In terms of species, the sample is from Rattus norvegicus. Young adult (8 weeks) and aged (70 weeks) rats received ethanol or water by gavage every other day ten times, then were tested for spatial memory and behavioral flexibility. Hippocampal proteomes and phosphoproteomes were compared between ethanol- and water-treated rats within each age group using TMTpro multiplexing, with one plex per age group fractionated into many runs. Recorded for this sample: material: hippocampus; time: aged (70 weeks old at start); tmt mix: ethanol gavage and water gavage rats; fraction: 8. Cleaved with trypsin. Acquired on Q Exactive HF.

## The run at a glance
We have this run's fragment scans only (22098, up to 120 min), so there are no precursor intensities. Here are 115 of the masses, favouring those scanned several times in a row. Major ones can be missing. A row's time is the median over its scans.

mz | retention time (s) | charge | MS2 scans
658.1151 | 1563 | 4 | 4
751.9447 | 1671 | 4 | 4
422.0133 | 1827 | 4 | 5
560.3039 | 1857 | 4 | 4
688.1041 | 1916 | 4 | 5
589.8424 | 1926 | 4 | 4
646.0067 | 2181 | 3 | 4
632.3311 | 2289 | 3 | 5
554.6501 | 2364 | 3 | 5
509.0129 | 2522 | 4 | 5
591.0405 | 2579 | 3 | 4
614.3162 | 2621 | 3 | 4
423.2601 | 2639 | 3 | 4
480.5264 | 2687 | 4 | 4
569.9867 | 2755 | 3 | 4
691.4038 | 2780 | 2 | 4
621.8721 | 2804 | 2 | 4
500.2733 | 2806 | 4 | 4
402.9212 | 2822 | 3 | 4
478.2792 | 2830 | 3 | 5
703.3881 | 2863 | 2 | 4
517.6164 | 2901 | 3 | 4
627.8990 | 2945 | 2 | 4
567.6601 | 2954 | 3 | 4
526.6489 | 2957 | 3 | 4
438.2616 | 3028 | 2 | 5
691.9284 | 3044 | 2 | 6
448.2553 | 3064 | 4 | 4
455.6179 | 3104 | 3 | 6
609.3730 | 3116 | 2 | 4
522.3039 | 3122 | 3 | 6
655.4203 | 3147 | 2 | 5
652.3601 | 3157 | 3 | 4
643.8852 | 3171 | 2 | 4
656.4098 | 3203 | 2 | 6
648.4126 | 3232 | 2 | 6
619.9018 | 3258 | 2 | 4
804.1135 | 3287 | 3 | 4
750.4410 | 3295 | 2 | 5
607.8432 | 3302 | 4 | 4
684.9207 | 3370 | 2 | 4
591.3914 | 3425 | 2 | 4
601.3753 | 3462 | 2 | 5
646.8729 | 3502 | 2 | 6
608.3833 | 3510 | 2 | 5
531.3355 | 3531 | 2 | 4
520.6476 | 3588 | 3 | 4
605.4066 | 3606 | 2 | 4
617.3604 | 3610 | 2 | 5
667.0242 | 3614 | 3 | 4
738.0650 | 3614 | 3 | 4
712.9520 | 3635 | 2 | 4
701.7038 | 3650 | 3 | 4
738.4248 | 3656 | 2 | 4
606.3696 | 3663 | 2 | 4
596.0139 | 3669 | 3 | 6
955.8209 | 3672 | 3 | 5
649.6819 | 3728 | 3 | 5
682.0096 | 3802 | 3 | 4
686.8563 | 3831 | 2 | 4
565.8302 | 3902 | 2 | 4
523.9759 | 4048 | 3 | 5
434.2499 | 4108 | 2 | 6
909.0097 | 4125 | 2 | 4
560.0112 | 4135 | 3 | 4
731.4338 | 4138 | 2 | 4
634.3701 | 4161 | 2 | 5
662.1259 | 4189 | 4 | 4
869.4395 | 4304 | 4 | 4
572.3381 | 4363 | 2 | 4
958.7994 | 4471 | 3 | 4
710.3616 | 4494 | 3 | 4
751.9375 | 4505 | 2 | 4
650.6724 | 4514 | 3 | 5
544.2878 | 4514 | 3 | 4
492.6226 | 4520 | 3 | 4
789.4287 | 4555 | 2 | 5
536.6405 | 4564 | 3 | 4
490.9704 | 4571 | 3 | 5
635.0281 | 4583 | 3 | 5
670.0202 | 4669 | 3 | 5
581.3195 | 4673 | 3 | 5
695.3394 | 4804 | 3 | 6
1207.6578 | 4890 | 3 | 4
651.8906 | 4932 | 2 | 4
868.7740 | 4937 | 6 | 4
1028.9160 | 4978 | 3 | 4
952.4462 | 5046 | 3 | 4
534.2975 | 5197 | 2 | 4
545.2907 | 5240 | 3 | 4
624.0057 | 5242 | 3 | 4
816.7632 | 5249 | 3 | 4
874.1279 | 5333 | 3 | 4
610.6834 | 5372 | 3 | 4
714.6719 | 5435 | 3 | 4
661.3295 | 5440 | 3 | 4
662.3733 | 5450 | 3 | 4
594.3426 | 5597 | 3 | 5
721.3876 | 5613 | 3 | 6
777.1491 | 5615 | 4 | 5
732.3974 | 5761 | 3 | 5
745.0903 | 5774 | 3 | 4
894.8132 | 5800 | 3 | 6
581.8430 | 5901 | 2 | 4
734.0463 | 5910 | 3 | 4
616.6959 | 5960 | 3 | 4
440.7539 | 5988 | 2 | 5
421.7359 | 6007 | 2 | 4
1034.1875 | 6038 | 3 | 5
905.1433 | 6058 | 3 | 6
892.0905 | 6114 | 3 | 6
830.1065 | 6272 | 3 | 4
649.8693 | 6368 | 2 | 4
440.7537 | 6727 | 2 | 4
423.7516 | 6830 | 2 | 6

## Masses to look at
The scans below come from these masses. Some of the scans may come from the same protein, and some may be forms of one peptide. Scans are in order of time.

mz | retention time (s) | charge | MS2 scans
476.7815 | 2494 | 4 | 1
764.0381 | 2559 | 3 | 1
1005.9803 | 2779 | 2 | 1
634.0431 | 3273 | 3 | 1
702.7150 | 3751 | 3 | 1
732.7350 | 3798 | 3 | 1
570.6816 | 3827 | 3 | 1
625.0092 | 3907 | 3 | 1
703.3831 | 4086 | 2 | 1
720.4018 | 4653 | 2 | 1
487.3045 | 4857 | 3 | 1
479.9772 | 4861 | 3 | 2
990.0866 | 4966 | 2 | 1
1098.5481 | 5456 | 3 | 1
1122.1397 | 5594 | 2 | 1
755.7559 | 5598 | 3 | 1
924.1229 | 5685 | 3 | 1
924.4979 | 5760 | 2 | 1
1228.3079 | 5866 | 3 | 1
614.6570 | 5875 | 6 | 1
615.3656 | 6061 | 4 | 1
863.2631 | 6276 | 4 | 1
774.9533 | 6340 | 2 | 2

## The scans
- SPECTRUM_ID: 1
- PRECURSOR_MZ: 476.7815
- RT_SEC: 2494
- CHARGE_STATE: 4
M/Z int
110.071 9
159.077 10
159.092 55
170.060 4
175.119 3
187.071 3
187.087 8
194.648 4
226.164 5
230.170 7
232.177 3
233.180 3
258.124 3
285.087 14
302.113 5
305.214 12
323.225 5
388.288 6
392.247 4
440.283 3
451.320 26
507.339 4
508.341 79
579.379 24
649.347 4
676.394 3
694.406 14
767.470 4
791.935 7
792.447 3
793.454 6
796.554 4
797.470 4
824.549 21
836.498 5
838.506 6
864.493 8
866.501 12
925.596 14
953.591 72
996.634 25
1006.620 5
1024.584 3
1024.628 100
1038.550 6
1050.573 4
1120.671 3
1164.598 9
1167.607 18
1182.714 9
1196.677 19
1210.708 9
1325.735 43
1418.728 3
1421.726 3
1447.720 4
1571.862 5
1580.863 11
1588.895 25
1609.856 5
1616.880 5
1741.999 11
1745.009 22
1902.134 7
Matches: {"[+304.2071]-SK[+304.2071]EAWDAGK[+304.2071]": "very strong, 99%"}
Peak annotations:
1024.628 b(4)
508.341 y(2)
953.591 b(3)
159.092 imm W
1325.735 b(6)
451.320 y(1)
996.634 a(4)
579.379 y(3)
824.549 b(2)
694.406 y(4)
925.596 a(3)
305.214 intact tag
159.077 internal DA-CO
1182.714 a(5)
1210.708 b(5)
302.113 internal WD
1006.620 b(4)-H2O
226.164 y(1)++
392.247 b(1)
796.554 a(2)
676.394 y(4)-H2O
258.124 internal AW
187.071 internal DA

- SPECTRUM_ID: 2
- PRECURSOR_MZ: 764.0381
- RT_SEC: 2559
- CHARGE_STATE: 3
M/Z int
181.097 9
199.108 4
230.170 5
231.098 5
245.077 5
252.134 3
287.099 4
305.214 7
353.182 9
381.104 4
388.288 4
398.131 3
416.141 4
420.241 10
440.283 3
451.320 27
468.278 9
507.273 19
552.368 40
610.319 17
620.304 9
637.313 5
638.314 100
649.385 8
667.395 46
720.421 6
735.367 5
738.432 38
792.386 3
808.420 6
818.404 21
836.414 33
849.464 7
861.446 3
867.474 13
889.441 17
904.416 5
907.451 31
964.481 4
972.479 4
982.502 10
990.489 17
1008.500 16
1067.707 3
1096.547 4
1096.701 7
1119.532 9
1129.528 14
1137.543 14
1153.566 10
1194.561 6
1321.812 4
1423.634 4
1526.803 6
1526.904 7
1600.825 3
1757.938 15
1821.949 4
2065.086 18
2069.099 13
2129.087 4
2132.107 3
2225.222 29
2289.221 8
Matches: {"[+304.2071]-DSMPTATEGNDEADTK[+304.2071]": "very strong, 99%"}
Peak annotations:
638.314 b(3)
667.395 y(3)
552.368 y(2)
738.432 y(4)
836.414 b(5)
907.451 b(6)
451.320 y(1)
818.404 b(5)-H2O
507.273 b(2)
610.319 a(3)
990.489 b(7)-H2O
889.441 b(6)-H2O
1008.500 b(7)
1137.543 b(8)
867.474 y(5)
420.241 b(1)
982.502 y(6)
1153.566 y(8)
181.097 internal PT-H2O
620.304 b(3)-H2O
1119.532 b(8)-H2O
649.385 y(3)-H2O
305.214 intact tag
849.464 y(5)-H2O
720.421 y(4)-H2O
1194.561 b(9)
808.420 a(5)
735.367 b(4)
245.077 internal DE
231.098 internal TE
199.108 internal PT
287.099 internal GND
1423.634 b(11)
1096.547 y(7)
416.141 internal EGND

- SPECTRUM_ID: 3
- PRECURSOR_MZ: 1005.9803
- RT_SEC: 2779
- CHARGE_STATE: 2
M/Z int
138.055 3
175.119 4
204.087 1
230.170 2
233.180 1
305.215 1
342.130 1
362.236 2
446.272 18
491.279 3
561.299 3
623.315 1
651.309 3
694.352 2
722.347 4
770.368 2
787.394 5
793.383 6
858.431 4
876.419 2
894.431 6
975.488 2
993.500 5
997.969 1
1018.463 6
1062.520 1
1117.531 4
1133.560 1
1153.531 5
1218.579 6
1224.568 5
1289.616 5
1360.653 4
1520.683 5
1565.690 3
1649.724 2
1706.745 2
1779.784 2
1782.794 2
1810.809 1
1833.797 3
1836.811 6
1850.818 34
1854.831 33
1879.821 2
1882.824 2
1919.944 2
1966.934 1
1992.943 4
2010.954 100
Matches: {"[+304.2071]-GEC[+57.0215]AATVC[+57.0215]APEDSALR": "very strong, 99%"}
Peak annotations:
2010.954 prec
446.272 y(4)
894.431 b(6)
793.383 b(5)
1218.579 y(11)
1018.463 y(9)
787.394 y(7)
1224.568 b(9)
1289.616 y(12)
1520.683 y(14)
993.500 b(7)
1153.531 b(8)
175.119 y(1)
722.347 b(4)
858.431 y(8)
1117.531 y(10)
1360.653 y(13)
561.299 y(5)
491.279 b(2)
1565.690 b(12)
651.309 b(3)
975.488 b(7)-H2O
876.419 b(6)-H2O
770.368 y(7)-NH3
1649.724 y(15)
362.236 b(1)
694.352 a(4)
305.215 intact tag
342.130 internal PED
623.315 a(3)

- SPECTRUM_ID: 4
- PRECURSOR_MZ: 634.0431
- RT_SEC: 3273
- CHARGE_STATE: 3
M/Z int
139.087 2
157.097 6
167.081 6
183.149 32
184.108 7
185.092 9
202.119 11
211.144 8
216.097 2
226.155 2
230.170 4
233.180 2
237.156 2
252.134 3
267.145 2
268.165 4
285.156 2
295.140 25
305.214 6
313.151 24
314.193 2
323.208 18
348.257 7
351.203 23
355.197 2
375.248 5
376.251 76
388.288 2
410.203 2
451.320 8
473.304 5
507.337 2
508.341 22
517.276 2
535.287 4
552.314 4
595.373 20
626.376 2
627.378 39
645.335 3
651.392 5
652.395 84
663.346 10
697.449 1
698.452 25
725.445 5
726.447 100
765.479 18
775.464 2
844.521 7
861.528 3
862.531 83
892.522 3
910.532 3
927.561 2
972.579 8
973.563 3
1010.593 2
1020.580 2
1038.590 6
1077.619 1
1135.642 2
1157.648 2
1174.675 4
Matches: {"[+304.2071]-APPGVPSQPIGSGK[+304.2071]": "very strong, 99%"}
Peak annotations:
726.447 b(5)
652.395 y(4)
862.531 y(6)
376.251 b(1)
627.378 b(4)
183.149 internal PI-CO
698.452 a(5)
295.140 internal PSQ-H2O
313.151 internal PSQ
351.203 internal PPGV
508.341 y(2)
595.373 y(3)
765.479 y(5)
185.092 internal PS
211.144 internal PI
451.320 y(1)
972.579 y(7)-H2O
844.521 y(6)-H2O
348.257 a(1)
1038.590 b(8)
167.081 internal PS-H2O
305.214 intact tag
157.097 internal GV
473.304 b(2)
535.287 internal PPGVPS
268.165 internal PIG
1174.675 y(9)
910.532 b(7)
252.134 internal PPG
973.563 y(7)-NH3
892.522 b(7)-H2O
1157.648 y(9)-NH3
410.203 internal PSQP
1135.642 b(9)
355.197 internal PIGS
1020.580 b(8)-H2O
1010.593 a(8)
216.097 internal SQ
1077.619 y(8)

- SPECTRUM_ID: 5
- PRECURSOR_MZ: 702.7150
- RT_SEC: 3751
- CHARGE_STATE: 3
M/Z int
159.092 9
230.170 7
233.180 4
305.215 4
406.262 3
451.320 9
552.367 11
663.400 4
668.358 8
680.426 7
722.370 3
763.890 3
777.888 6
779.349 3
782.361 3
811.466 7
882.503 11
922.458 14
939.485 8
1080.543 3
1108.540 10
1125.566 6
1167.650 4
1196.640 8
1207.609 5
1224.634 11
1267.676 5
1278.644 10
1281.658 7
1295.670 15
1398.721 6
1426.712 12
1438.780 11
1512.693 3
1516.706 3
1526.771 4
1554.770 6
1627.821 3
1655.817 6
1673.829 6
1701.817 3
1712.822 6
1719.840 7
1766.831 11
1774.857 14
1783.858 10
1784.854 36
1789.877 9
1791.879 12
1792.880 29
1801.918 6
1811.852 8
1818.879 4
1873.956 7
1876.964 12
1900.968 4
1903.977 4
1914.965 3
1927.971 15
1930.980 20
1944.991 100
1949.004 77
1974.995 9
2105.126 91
Matches: {"[+304.2071]-TFDRDWVAMQTK[+304.2071]": "very strong, 99%"}
Peak annotations:
1295.670 b(8)
922.458 b(5)-NH3
1426.712 b(9)
552.367 y(2)
1224.634 b(7)
1438.780 y(9)
882.503 y(5)
1278.644 b(8)-NH3
1108.540 b(6)-NH3
159.092 imm W
451.320 y(1)
939.485 b(5)
1196.640 a(7)
668.358 b(3)
680.426 y(3)
811.466 y(4)
1655.817 b(11)
1554.770 b(10)
777.888 b(10)++
1125.566 b(6)
1398.721 a(9)
1267.676 a(8)
1207.609 b(7)-NH3
1167.650 y(7)
305.215 intact tag
1526.771 a(10)
663.400 y(3)-NH3
1627.821 a(11)
406.262 b(1)

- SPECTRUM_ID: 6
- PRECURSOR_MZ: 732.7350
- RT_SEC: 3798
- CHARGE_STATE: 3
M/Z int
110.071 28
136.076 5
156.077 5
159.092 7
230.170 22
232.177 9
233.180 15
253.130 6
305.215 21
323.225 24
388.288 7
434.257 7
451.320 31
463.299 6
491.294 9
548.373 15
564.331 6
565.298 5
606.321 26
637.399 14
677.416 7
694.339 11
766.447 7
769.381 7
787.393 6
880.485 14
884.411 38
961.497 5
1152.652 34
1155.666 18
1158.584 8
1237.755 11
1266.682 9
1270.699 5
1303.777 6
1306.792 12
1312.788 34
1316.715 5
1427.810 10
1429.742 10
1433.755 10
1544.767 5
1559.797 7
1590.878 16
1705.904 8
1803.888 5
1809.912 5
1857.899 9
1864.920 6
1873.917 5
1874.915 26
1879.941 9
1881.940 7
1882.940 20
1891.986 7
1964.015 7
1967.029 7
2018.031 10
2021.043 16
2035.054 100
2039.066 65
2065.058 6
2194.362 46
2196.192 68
Matches: {"[+304.2071]-WDYN[+0.9840]K[+304.2071]NEWK[+304.2071]": "very strong, 99%"}
Peak annotations:
2196.192 prec
884.411 b(4)
1312.788 y(5)
451.320 y(1)
606.321 b(2)
305.215 intact tag
1590.878 y(7)
880.485 y(4)
637.399 y(2)
1427.810 y(6)
491.294 b(1)
1705.904 y(8)
769.381 b(3)
159.092 imm W
1559.797 b(7)
766.447 y(3)
463.299 a(1)
136.076 imm Y
1316.715 b(5)

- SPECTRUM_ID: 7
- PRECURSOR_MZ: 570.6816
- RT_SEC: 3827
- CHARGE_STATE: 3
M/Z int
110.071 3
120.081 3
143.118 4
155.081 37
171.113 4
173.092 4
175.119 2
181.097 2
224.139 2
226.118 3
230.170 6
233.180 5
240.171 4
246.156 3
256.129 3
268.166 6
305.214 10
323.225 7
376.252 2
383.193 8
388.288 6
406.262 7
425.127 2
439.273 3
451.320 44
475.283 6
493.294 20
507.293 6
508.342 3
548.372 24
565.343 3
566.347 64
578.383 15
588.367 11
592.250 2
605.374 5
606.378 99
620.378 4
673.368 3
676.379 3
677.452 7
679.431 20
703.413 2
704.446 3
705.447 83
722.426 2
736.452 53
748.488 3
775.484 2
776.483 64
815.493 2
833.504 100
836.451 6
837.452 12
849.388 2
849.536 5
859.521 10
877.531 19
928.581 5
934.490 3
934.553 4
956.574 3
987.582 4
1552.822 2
Matches: {"[+304.2071]-TSLVATPGIDK[+304.2071]": "very strong, 99%"}
Peak annotations:
833.504 y(5)
606.378 b(3)
705.447 b(4)
566.347 y(2)
776.483 b(5)
736.452 y(4)
451.320 y(1)
155.081 internal PG
493.294 b(2)
679.431 y(3)
877.531 b(6)
578.383 a(3)
588.367 b(3)-H2O
859.521 b(6)-H2O
305.214 intact tag
383.193 internal PGID
406.262 b(1)
677.452 a(4)
475.283 b(2)-H2O
268.166 internal PGI
849.536 a(6)
171.113 internal VA
987.582 y(7)-H2O
143.118 internal VA-CO
173.092 internal AT
934.553 y(6)
748.488 a(5)
956.574 b(7)-H2O
256.129 internal TPG
815.493 y(5)-H2O

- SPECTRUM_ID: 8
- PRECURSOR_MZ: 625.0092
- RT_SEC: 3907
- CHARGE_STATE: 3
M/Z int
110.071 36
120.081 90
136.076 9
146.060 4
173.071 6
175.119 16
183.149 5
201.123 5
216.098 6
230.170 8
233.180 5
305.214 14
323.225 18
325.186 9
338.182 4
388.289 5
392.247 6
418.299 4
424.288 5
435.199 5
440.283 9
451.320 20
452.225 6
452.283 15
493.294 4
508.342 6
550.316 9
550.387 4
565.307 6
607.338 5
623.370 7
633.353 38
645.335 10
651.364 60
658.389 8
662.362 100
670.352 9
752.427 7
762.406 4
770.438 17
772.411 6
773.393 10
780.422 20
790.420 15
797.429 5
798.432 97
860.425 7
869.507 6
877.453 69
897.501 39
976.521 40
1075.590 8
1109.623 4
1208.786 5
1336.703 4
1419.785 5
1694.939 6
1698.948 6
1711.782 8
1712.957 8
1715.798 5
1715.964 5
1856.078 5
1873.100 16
Matches: {"[+304.2071]-STGTFVVSQPLNYR": "very strong, 99%"}
Peak annotations:
662.362 y(5)
798.432 b(5)
120.081 imm F
877.453 y(7)
651.364 b(4)
976.521 y(8)
897.501 b(6)
633.353 b(4)-H2O
780.422 b(5)-H2O
770.438 a(5)
175.119 y(1)
790.420 y(6)
305.214 intact tag
773.393 y(6)-NH3
645.335 y(5)-NH3
136.076 imm Y
550.316 b(3)
325.186 internal PLN
1075.590 y(9)
860.425 y(7)-NH3
623.370 a(4)
452.225 y(3)
869.507 a(6)
392.247 b(1)
216.098 internal SQ
565.307 y(4)
435.199 y(3)-NH3
338.182 y(2)
493.294 b(2)

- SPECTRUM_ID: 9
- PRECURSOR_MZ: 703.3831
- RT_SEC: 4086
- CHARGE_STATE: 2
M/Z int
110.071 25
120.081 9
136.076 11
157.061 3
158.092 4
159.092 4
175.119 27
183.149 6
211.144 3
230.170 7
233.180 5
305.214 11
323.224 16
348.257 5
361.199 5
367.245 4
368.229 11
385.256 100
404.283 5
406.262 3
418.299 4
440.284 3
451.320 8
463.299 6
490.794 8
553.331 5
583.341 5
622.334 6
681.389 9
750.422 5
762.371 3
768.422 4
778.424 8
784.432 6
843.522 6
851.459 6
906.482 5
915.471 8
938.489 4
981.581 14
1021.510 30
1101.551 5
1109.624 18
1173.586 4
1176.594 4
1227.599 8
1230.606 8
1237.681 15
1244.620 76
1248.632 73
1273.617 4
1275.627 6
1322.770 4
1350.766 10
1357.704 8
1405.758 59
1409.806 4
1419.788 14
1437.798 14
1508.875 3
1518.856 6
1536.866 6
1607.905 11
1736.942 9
Matches: {"[+304.2071]-WMGVQDPIR": "very strong, 99%"}
Peak annotations:
385.256 y(3)
1405.758 prec
1021.510 b(6)
175.119 y(1)
305.214 intact tag
368.229 y(3)-NH3
915.471 y(8)
778.424 b(4)
622.334 b(2)
784.432 y(7)
463.299 a(1)
906.482 b(5)
158.092 y(1)-NH3
367.245 y(3)-H2O
159.092 imm W

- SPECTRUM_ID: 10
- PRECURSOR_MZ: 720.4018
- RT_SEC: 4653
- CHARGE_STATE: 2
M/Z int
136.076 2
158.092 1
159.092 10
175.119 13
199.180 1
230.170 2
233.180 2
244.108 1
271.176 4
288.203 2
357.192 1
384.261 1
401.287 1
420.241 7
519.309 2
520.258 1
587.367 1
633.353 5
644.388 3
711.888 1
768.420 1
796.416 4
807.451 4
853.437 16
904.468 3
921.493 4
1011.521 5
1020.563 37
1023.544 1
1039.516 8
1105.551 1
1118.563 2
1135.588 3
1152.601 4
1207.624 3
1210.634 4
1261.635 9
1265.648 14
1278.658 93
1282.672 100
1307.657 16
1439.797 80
Matches: {"[+304.2071]-DVNYGWLIR": "very strong, 99%"}
Peak annotations:
1439.797 prec
1020.563 y(8)
853.437 b(5)
175.119 y(1)
159.092 imm W
1039.516 b(6)
420.241 b(1)
633.353 b(3)
1011.521 a(6)
921.493 y(7)
1152.601 b(7)
796.416 b(4)
271.176 y(2)-NH3
807.451 y(6)
644.388 y(5)
904.468 y(7)-NH3
136.076 imm Y
288.203 y(2)
519.309 b(2)
520.258 internal YGWL
401.287 y(3)
384.261 y(3)-NH3
768.420 a(4)
158.092 y(1)-NH3
711.888 prec-NH3++
357.192 internal GWL
587.367 y(4)

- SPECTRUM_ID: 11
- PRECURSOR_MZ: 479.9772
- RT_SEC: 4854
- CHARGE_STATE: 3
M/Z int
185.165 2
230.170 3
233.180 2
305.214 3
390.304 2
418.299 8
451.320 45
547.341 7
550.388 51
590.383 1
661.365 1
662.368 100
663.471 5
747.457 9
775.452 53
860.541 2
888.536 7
Matches: {"[+304.2071]-LEDLIVK[+304.2071]": "very strong, 99%"}
Peak annotations:
662.368 b(3)
775.452 b(4)
550.388 y(2)
451.320 y(1)
747.457 a(4)
418.299 b(1)
888.536 b(5)
547.341 b(2)
663.471 y(3)
305.214 intact tag
390.304 a(1)
860.541 a(5)

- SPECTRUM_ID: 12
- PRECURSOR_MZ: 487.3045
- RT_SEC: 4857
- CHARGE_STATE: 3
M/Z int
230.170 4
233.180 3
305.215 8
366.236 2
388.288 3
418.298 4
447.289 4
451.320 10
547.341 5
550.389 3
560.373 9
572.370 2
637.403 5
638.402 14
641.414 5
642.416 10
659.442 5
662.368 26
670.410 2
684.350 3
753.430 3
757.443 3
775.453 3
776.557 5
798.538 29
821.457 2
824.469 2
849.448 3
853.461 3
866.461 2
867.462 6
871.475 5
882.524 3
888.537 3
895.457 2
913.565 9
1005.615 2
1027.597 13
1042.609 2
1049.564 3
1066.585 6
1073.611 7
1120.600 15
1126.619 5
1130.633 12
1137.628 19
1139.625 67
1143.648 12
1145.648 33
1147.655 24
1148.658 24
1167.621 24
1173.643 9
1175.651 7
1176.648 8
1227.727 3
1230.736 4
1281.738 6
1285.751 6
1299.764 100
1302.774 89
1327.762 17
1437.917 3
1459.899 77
Matches: unidentified

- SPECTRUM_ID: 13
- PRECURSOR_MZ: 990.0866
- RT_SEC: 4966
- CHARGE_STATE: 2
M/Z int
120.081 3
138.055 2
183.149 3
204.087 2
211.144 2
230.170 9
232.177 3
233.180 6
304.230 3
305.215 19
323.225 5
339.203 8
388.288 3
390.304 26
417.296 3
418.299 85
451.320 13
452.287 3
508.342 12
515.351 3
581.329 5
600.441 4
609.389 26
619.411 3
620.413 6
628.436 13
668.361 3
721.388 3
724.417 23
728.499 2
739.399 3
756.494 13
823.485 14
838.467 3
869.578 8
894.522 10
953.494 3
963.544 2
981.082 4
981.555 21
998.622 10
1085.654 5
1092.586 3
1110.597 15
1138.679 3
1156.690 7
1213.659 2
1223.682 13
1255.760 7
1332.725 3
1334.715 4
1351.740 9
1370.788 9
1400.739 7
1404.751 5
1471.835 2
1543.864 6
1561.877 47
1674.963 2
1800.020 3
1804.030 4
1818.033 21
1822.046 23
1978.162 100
Matches: {"[+304.2071]-LPIQLESAVDTGK[+304.2071]": "very strong, 99%"}
Peak annotations:
418.299 b(1)
1561.877 y(12)
390.304 a(1)
609.389 y(3)
724.417 y(4)
981.555 y(7)
305.215 intact tag
1110.597 y(8)
823.485 y(5)
628.436 b(3)
451.320 y(1)
756.494 b(4)
1223.682 y(9)
508.342 y(2)
894.522 y(6)
998.622 b(6)
1351.740 y(10)
1370.788 b(10)
869.578 b(5)
339.203 internal PIQ
1156.690 b(8)
1255.760 b(9)
1543.864 y(12)-H2O
581.329 internal PIQLE
1085.654 b(7)
600.441 a(3)
1334.715 y(10)-NH3
981.082 prec-H2O++
183.149 internal PI-CO
1092.586 y(8)-H2O
452.287 internal PIQL
515.351 b(2)
1138.679 b(8)-H2O
668.361 internal PIQLES
1471.835 b(11)
211.144 internal PI
963.544 y(7)-H2O
728.499 a(4)

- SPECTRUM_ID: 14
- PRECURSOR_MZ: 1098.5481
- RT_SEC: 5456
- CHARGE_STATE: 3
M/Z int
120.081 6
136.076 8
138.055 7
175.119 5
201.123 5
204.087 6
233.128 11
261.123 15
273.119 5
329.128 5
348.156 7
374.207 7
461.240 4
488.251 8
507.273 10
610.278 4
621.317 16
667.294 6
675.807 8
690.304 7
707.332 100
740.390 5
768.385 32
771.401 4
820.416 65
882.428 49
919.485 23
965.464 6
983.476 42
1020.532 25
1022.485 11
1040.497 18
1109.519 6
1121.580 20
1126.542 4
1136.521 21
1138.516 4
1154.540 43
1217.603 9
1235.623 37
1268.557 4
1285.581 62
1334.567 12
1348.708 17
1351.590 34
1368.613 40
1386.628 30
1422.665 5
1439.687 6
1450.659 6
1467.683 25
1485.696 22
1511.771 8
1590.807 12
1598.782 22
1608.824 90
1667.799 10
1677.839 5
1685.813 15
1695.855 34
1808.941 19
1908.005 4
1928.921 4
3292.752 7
Matches: {"[+304.2071]-SDNFNTGNMTVLSPYLNTTVLPSSSSSR": "very strong, 99%"}
Peak annotations:
707.332 y(7)
1608.824 y(15)
820.416 y(8)
1285.581 b(9)
882.428 b(5)
1154.540 b(8)
983.476 b(6)
1368.613 b(10)-H2O
1235.623 y(12)
1695.855 y(16)
768.385 b(4)
1386.628 b(10)
1467.683 b(11)-H2O
1020.532 y(10)
919.485 y(9)
1485.696 b(11)
1598.782 b(12)
1136.521 b(8)-H2O
1121.580 y(11)
1808.941 y(17)
1040.497 b(7)
1348.708 y(13)
621.317 b(3)
1685.813 b(13)
261.123 internal PY
1590.807 y(15)-H2O
1022.485 b(7)-H2O
233.128 internal PY-CO
507.273 b(2)
1667.799 b(13)-H2O
1217.603 y(12)-H2O
488.251 internal PYLN
1511.771 y(14)
136.076 imm Y
374.207 internal PYL
348.156 internal SPY
690.304 y(7)-NH3
965.464 b(6)-H2O
120.081 imm F
1677.839 y(16)-H2O
201.123 internal TV
740.390 a(4)
175.119 y(1)
273.119 internal NTG
1268.557 b(9)-NH3
1908.005 y(18)
461.240 internal LSPY
610.278 y(6)
1126.542 a(8)

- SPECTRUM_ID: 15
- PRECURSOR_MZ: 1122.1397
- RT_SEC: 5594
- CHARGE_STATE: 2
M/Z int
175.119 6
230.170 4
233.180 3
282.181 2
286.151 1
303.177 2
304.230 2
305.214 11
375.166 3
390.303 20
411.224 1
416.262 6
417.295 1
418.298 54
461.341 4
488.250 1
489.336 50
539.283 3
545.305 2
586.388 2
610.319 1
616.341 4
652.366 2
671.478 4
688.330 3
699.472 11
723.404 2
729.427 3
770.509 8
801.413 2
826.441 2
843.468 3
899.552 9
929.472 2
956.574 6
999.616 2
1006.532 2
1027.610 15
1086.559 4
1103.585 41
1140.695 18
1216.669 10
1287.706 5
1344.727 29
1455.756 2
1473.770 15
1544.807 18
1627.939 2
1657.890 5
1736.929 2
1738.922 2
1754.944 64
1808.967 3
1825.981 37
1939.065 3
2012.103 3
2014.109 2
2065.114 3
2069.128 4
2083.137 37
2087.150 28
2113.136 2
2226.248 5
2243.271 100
Matches: {"[+304.2071]-IAPLAEGALPYNLAELQR": "very strong, 99%"}
Peak annotations:
2243.271 prec
1754.944 y(16)
418.298 b(1)
489.336 b(2)
1103.585 y(9)
1825.981 y(17)
1344.727 y(12)
390.303 a(1)
1140.695 b(9)
1544.807 y(14)
1027.610 b(8)
1473.770 y(13)
699.472 b(4)
305.214 intact tag
1216.669 y(10)
899.552 b(6)
770.509 b(5)
956.574 b(7)
416.262 y(3)
175.119 y(1)
1657.890 y(15)
1287.706 y(11)
671.478 a(4)
1086.559 y(9)-NH3
616.341 y(5)
461.341 a(2)
843.468 y(7)
729.427 y(6)
375.166 internal PYN
1808.967 y(17)-NH3
688.330 internal PYNLAE
539.283 internal PLAEGA
545.305 y(4)
999.616 a(8)
586.388 b(3)
826.441 y(7)-NH3
1006.532 y(8)
282.181 internal APL
1455.756 y(13)-H2O
1627.939 b(13)
1736.929 y(16)-H2O
303.177 y(2)
488.250 internal LPYN
286.151 y(2)-NH3
411.224 internal PLAE

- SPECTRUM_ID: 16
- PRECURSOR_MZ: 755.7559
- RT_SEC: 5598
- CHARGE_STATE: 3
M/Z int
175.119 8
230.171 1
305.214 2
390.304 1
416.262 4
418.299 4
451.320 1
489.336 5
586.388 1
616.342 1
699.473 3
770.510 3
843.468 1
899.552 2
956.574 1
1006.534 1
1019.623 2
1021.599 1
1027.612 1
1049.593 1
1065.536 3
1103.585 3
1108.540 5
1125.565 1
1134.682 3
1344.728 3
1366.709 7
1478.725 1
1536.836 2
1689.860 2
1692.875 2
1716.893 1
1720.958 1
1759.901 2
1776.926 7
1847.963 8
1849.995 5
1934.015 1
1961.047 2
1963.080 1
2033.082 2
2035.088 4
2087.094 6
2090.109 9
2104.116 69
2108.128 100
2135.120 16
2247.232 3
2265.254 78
Matches: not identified

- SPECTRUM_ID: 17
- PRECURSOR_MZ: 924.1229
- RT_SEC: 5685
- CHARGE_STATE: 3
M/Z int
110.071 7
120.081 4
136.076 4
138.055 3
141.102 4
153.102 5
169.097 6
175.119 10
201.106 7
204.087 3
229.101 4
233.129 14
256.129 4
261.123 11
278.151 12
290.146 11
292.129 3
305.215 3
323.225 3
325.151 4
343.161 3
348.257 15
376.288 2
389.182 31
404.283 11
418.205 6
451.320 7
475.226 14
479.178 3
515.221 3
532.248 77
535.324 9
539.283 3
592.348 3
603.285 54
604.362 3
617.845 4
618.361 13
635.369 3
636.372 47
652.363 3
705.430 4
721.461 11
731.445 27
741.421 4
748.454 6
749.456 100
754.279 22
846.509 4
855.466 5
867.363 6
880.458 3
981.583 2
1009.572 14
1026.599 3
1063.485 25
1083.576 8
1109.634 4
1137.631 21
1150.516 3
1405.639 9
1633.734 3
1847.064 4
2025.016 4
Matches: {"[+304.2071]-VMTIPYQPMPASSPVIC[+47.9847]AGGQDR": "strong, 90%"}
Peak annotations:
749.456 b(4)
532.248 y(5)
603.285 y(6)
636.372 b(3)
389.182 internal PYQ
731.445 b(4)-H2O
1063.485 y(10)
754.279 y(7)
1137.631 b(7)
475.226 y(4)
1009.572 b(6)
233.129 internal PY-CO
618.361 b(3)-H2O
290.146 y(2)
721.461 a(4)
404.283 b(1)
261.123 internal PY
175.119 y(1)
535.324 b(2)
1405.639 y(14)
201.106 internal PM-CO
418.205 y(3)
867.363 y(8)
169.097 internal PA
229.101 internal PM
846.509 b(5)
256.129 internal PAS
1109.634 a(7)
141.102 internal PA-CO
136.076 imm Y
343.161 internal PASS
292.129 internal YQ
305.215 intact tag
515.221 y(5)-NH3
539.283 internal PASSPV
1150.516 y(11)
1633.734 y(16)
376.288 a(1)
981.583 a(6)

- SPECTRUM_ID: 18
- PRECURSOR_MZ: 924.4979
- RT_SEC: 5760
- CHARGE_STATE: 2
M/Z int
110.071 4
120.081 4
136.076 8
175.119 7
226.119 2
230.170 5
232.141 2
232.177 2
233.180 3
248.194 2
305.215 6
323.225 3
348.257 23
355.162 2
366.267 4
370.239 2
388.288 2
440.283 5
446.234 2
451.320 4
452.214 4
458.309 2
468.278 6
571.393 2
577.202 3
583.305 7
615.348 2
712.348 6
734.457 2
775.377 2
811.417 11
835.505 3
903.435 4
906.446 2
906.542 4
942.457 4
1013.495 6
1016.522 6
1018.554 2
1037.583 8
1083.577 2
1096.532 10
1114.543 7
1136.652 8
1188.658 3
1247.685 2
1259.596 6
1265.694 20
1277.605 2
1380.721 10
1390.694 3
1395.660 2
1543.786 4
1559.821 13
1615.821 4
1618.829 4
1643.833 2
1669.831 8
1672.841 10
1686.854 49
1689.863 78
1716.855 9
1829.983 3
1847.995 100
Matches: {"[+304.2071]-YDEVMATYILLGR": "very strong, 99%"}
Peak annotations:
1847.995 prec
1265.694 y(11)
811.417 b(4)
1096.532 b(7)-H2O
1380.721 y(12)
1136.652 y(10)
136.076 imm Y
1037.583 y(9)
1114.543 b(7)
583.305 b(2)
175.119 y(1)
468.278 b(1)
1013.495 b(6)
712.348 b(3)
305.215 intact tag
1259.596 b(8)-H2O
440.283 a(1)
942.457 b(5)
906.542 y(8)
1390.694 b(9)
835.505 y(7)
734.457 y(6)
1277.605 b(8)
458.309 y(4)
1247.685 y(11)-H2O
232.141 y(2)
571.393 y(5)

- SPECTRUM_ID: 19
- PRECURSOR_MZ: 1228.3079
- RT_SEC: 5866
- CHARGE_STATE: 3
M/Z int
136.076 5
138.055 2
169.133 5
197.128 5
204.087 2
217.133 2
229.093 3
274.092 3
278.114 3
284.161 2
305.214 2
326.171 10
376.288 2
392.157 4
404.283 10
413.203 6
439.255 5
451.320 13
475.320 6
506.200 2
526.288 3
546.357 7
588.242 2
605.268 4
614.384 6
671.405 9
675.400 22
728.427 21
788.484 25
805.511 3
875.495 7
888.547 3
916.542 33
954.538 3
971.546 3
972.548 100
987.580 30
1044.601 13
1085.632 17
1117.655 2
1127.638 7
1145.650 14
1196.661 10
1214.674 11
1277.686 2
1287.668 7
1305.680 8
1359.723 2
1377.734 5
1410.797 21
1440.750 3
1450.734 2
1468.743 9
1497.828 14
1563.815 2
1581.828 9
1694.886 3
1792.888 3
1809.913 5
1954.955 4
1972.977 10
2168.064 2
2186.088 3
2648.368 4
Matches: {"[+304.2071]-VAAELQAGTC[+57.0215]YINNYNVSPVELPFGGYK[+304.2071]": "very strong, 99%"}
Peak annotations:
972.548 y(6)
916.542 b(6)
987.580 b(7)
788.484 b(5)
675.400 b(4)
728.427 y(4)
1410.797 y(10)
1085.632 y(7)
1145.650 b(9)
1497.828 y(11)
1044.601 b(8)
451.320 y(1)
1214.674 y(8)
404.283 b(1)
1972.977 b(15)
1196.661 y(8)-H2O
326.171 internal PVE
671.405 y(3)
1581.828 b(12)
1468.743 b(11)
1305.680 b(10)
875.495 y(5)
546.357 b(3)
1287.668 b(10)-H2O
1127.638 b(9)-H2O
413.203 internal SPVE
475.320 b(2)
614.384 y(2)
136.076 imm Y
169.133 internal PV-CO
439.255 internal PVEL
197.128 internal PV
1809.913 b(14)
392.157 internal NNY
1954.955 b(15)-H2O
278.114 internal NY
2186.088 b(17)
888.547 a(6)
229.093 internal NN
1440.750 a(11)
1792.888 b(14)-NH3
2168.064 b(17)-H2O
305.214 intact tag
284.161 internal VSP
1563.815 b(12)-H2O
1117.655 a(9)
506.200 internal NNYN
1450.734 b(11)-H2O
376.288 a(1)
1277.686 a(10)

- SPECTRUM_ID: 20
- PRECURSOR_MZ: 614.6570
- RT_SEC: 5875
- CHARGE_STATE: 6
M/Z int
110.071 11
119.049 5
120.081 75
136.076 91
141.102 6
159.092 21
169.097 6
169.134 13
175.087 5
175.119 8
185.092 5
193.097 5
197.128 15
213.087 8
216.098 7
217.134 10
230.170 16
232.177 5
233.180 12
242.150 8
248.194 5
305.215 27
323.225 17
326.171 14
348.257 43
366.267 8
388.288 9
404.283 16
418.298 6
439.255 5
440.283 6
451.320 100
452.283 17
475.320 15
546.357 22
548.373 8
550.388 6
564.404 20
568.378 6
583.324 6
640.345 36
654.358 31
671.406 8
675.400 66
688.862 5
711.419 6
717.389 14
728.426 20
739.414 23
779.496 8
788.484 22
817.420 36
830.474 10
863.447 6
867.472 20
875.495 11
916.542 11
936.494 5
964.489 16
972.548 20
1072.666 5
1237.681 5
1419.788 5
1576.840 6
The same neutral mass as scan 19, at another charge and at about the same time. Recurring here: scan 19's b(4), b(5), b(6), y(1), y(3), y(4), y(5) and y(6).
Matches: {"[+304.2071]-VAAELQAGTC[+57.0215]YINNYNVSPVELPFGGYK[+304.2071]": "strong, 90%"}
Peak annotations:
451.320 y(1)
136.076 imm Y
120.081 imm F
675.400 b(4)
305.215 intact tag
788.484 b(5)
546.357 b(3)
972.548 y(6)
728.426 y(4)
404.283 b(1)
197.128 internal PV
475.320 b(2)
326.171 internal PVE
169.134 internal PV-CO
875.495 y(5)
916.542 b(6)
671.406 y(3)
242.150 internal LQ
439.255 internal PVEL
185.092 internal SP

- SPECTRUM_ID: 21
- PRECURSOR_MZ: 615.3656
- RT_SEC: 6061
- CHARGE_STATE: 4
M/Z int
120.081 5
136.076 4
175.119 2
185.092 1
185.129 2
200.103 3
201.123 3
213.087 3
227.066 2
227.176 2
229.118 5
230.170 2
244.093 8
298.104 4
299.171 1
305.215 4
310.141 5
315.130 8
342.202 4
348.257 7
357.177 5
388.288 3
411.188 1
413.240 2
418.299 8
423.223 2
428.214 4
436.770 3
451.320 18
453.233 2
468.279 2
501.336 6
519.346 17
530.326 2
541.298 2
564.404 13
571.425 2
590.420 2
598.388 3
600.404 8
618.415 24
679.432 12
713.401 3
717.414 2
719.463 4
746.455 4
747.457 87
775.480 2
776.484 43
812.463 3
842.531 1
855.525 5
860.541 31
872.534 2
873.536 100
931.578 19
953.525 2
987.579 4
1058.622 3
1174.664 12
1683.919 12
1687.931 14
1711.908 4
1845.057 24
Matches: {"[+304.2071]-LTVELAQDLLANPPDLK[+304.2071]": "very strong, 99%"}
Peak annotations:
873.536 y(5)
747.457 b(4)
776.484 y(4)
860.541 b(5)
618.415 b(3)
931.578 b(6)
451.320 y(1)
519.346 b(2)
564.404 y(2)
1174.664 b(8)
679.432 y(3)
244.093 internal QD
315.130 internal AQD
600.404 b(3)-H2O
418.299 b(1)
501.336 b(2)-H2O
310.141 internal PPD
229.118 internal VE
357.177 internal QDL
855.525 y(5)-H2O
428.214 internal LAQD
987.579 y(6)
305.215 intact tag
719.463 a(4)
342.202 internal VEL
213.087 internal PD
1058.622 y(7)
201.123 internal TV
200.103 internal AQ
185.129 internal LA
590.420 a(3)
413.240 internal VELA
423.223 internal PPDL
227.176 internal LL
842.531 b(5)-H2O
299.171 internal LAN
185.092 internal PD-CO

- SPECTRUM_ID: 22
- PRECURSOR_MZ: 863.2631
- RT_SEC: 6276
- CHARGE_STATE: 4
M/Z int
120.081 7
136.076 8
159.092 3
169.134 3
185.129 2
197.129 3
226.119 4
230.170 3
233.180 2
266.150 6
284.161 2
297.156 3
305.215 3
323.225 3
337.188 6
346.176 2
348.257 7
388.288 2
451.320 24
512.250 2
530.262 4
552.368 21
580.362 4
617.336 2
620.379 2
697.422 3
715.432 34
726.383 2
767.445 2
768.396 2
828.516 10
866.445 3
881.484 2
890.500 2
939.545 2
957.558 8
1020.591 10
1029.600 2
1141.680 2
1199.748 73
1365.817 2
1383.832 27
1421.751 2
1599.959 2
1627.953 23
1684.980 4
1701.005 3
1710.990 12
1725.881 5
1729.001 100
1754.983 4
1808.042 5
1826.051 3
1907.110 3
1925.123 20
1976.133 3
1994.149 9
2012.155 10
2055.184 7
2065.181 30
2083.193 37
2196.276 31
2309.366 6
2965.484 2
Matches: {"[+304.2071]-AMIFK[+304.2071]PSPFTPVSALLLAEIYTK[+304.2071]": "very strong, 99%"}
Peak annotations:
1729.001 b(10)
1199.748 b(5)
2083.193 b(14)
715.432 y(3)
2196.276 b(15)
2065.181 b(14)-H2O
1383.832 b(7)
451.320 y(1)
1627.953 b(9)
552.368 y(2)
1925.123 b(12)
1710.990 b(10)-H2O
2012.155 b(13)
828.516 y(4)
1994.149 b(13)-H2O
957.558 y(5)
136.076 imm Y
120.081 imm F
2055.184 a(14)
348.257 a(1)
266.150 internal PVS-H2O
2309.366 b(16)
1808.042 b(11)-H2O
530.262 internal PSPFT
169.134 internal PV-CO
1826.051 b(11)
305.215 intact tag
197.129 internal PV
697.422 y(3)-H2O
1701.005 a(10)
1907.110 b(12)-H2O
1365.817 b(7)-H2O
767.445 b(4)
284.161 internal PVS
620.379 b(3)
185.129 internal AL
939.545 y(5)-H2O
1599.959 a(9)
1141.680 y(7)
346.176 internal PFT

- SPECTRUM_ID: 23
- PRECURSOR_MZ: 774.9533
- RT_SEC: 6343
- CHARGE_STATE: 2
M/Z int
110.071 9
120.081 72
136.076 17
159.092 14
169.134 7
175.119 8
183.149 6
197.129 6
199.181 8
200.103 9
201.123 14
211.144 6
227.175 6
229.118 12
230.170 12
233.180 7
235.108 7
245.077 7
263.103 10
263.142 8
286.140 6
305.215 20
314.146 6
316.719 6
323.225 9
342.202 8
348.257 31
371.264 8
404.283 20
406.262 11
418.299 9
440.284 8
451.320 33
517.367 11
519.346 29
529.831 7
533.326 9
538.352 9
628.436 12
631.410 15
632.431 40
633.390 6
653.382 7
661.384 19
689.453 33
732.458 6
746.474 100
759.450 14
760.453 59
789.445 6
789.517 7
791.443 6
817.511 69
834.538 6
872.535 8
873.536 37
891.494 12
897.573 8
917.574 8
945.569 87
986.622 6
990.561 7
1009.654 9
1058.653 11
Matches: {"[+304.2071]-TIIGGAQIIDLM": "very strong, 99%"}
Peak annotations:
746.474 b(5)
945.569 b(7)
817.511 b(6)
632.431 b(3)
689.453 b(4)
519.346 b(2)
305.215 intact tag
1058.653 b(8)
406.262 b(1)
917.574 a(7)
263.142 y(2)
342.202 internal IID
789.517 a(6)
314.146 internal GGAQ

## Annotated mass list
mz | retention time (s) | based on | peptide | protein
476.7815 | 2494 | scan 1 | [+304.2071]-SK[+304.2071]EAWDAGK[+304.2071] | Acat1
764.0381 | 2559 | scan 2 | [+304.2071]-DSMPTATEGNDEADTK[+304.2071] | Eefsec
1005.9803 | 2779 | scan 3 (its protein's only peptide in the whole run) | [+304.2071]-GEC[+57.0215]AATVC[+57.0215]APEDSALR | Fam171a1 (rests on one peptide)
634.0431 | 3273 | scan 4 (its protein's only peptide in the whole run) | [+304.2071]-APPGVPSQPIGSGK[+304.2071] | Dnm1 (rests on one peptide)
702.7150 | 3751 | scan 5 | [+304.2071]-TFDRDWVAMQTK[+304.2071] | Cox4i1
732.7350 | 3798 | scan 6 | [+304.2071]-WDYN[+0.9840]K[+304.2071]NEWK[+304.2071] | Cox4i1
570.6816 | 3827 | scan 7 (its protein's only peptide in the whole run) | [+304.2071]-TSLVATPGIDK[+304.2071] | Hid1 (rests on one peptide)
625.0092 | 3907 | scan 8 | [+304.2071]-STGTFVVSQPLNYR | Aldh9a1
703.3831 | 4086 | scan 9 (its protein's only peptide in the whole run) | [+304.2071]-WMGVQDPIR | Cers4 (rests on one peptide)
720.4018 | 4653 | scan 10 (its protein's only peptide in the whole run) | [+304.2071]-DVNYGWLIR | Mt-cyb (rests on one peptide)
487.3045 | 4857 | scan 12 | unknown | -
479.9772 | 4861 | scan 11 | [+304.2071]-LEDLIVK[+304.2071] | Acat1
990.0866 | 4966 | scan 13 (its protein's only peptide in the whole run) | [+304.2071]-LPIQLESAVDTGK[+304.2071] | Chrm3 (rests on one peptide)
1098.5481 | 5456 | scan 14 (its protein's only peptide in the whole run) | [+304.2071]-SDNFNTGNMTVLSPYLNTTVLPSSSSSR | Apc (rests on one peptide)
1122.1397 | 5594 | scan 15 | [+304.2071]-IAPLAEGALPYNLAELQR | Slc25a12
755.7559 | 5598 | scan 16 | unknown | -
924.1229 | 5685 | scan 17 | [+304.2071]-VMTIPYQPMPASSPVIC[+47.9847]AGGQDR | Pcbp1
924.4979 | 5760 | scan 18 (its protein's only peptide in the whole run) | [+304.2071]-YDEVMATYILLGR | Mark1 (rests on one peptide)
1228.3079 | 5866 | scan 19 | [+304.2071]-VAAELQAGTC[+57.0215]YINNYNVSPVELPFGGYK[+304.2071] | Aldh9a1
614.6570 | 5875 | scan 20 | [+304.2071]-VAAELQAGTC[+57.0215]YINNYNVSPVELPFGGYK[+304.2071] | Aldh9a1
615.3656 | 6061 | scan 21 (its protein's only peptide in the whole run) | [+304.2071]-LTVELAQDLLANPPDLK[+304.2071] | Zswim8 (rests on one peptide)
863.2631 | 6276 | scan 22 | [+304.2071]-AMIFK[+304.2071]PSPFTPVSALLLAEIYTK[+304.2071] | Aldh9a1
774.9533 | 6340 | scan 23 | [+304.2071]-TIIGGAQIIDLM | Eefsec

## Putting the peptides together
- Scans 1 and 11: 2 peptides of Acetyl-CoA acetyltransferase, mitochondrial (Acat1, P17764). These scans cover residues 172-178 and 219-227 of its 424 residues.
- Scans 2 and 23: 2 peptides of Selenocysteine-specific elongation factor (Eefsec, A0A8I6AN39). These scans cover residues 88-99 and 369-384 of its 586 residues.
- Scans 5 and 6: 2 peptides of Cytochrome c oxidase subunit 4 isoform 1, mitochondrial (Cox4i1, P10888). These scans cover residues 132-143 and 160-168 of its 169 residues.
- Scans 8, 19, 20 and 22: 3 peptides of 4-trimethylaminobutyraldehyde dehydrogenase (Aldh9a1, Q9JLJ3). These scans cover residues 2-15, 176-198 and 434-461 of its 494 residues.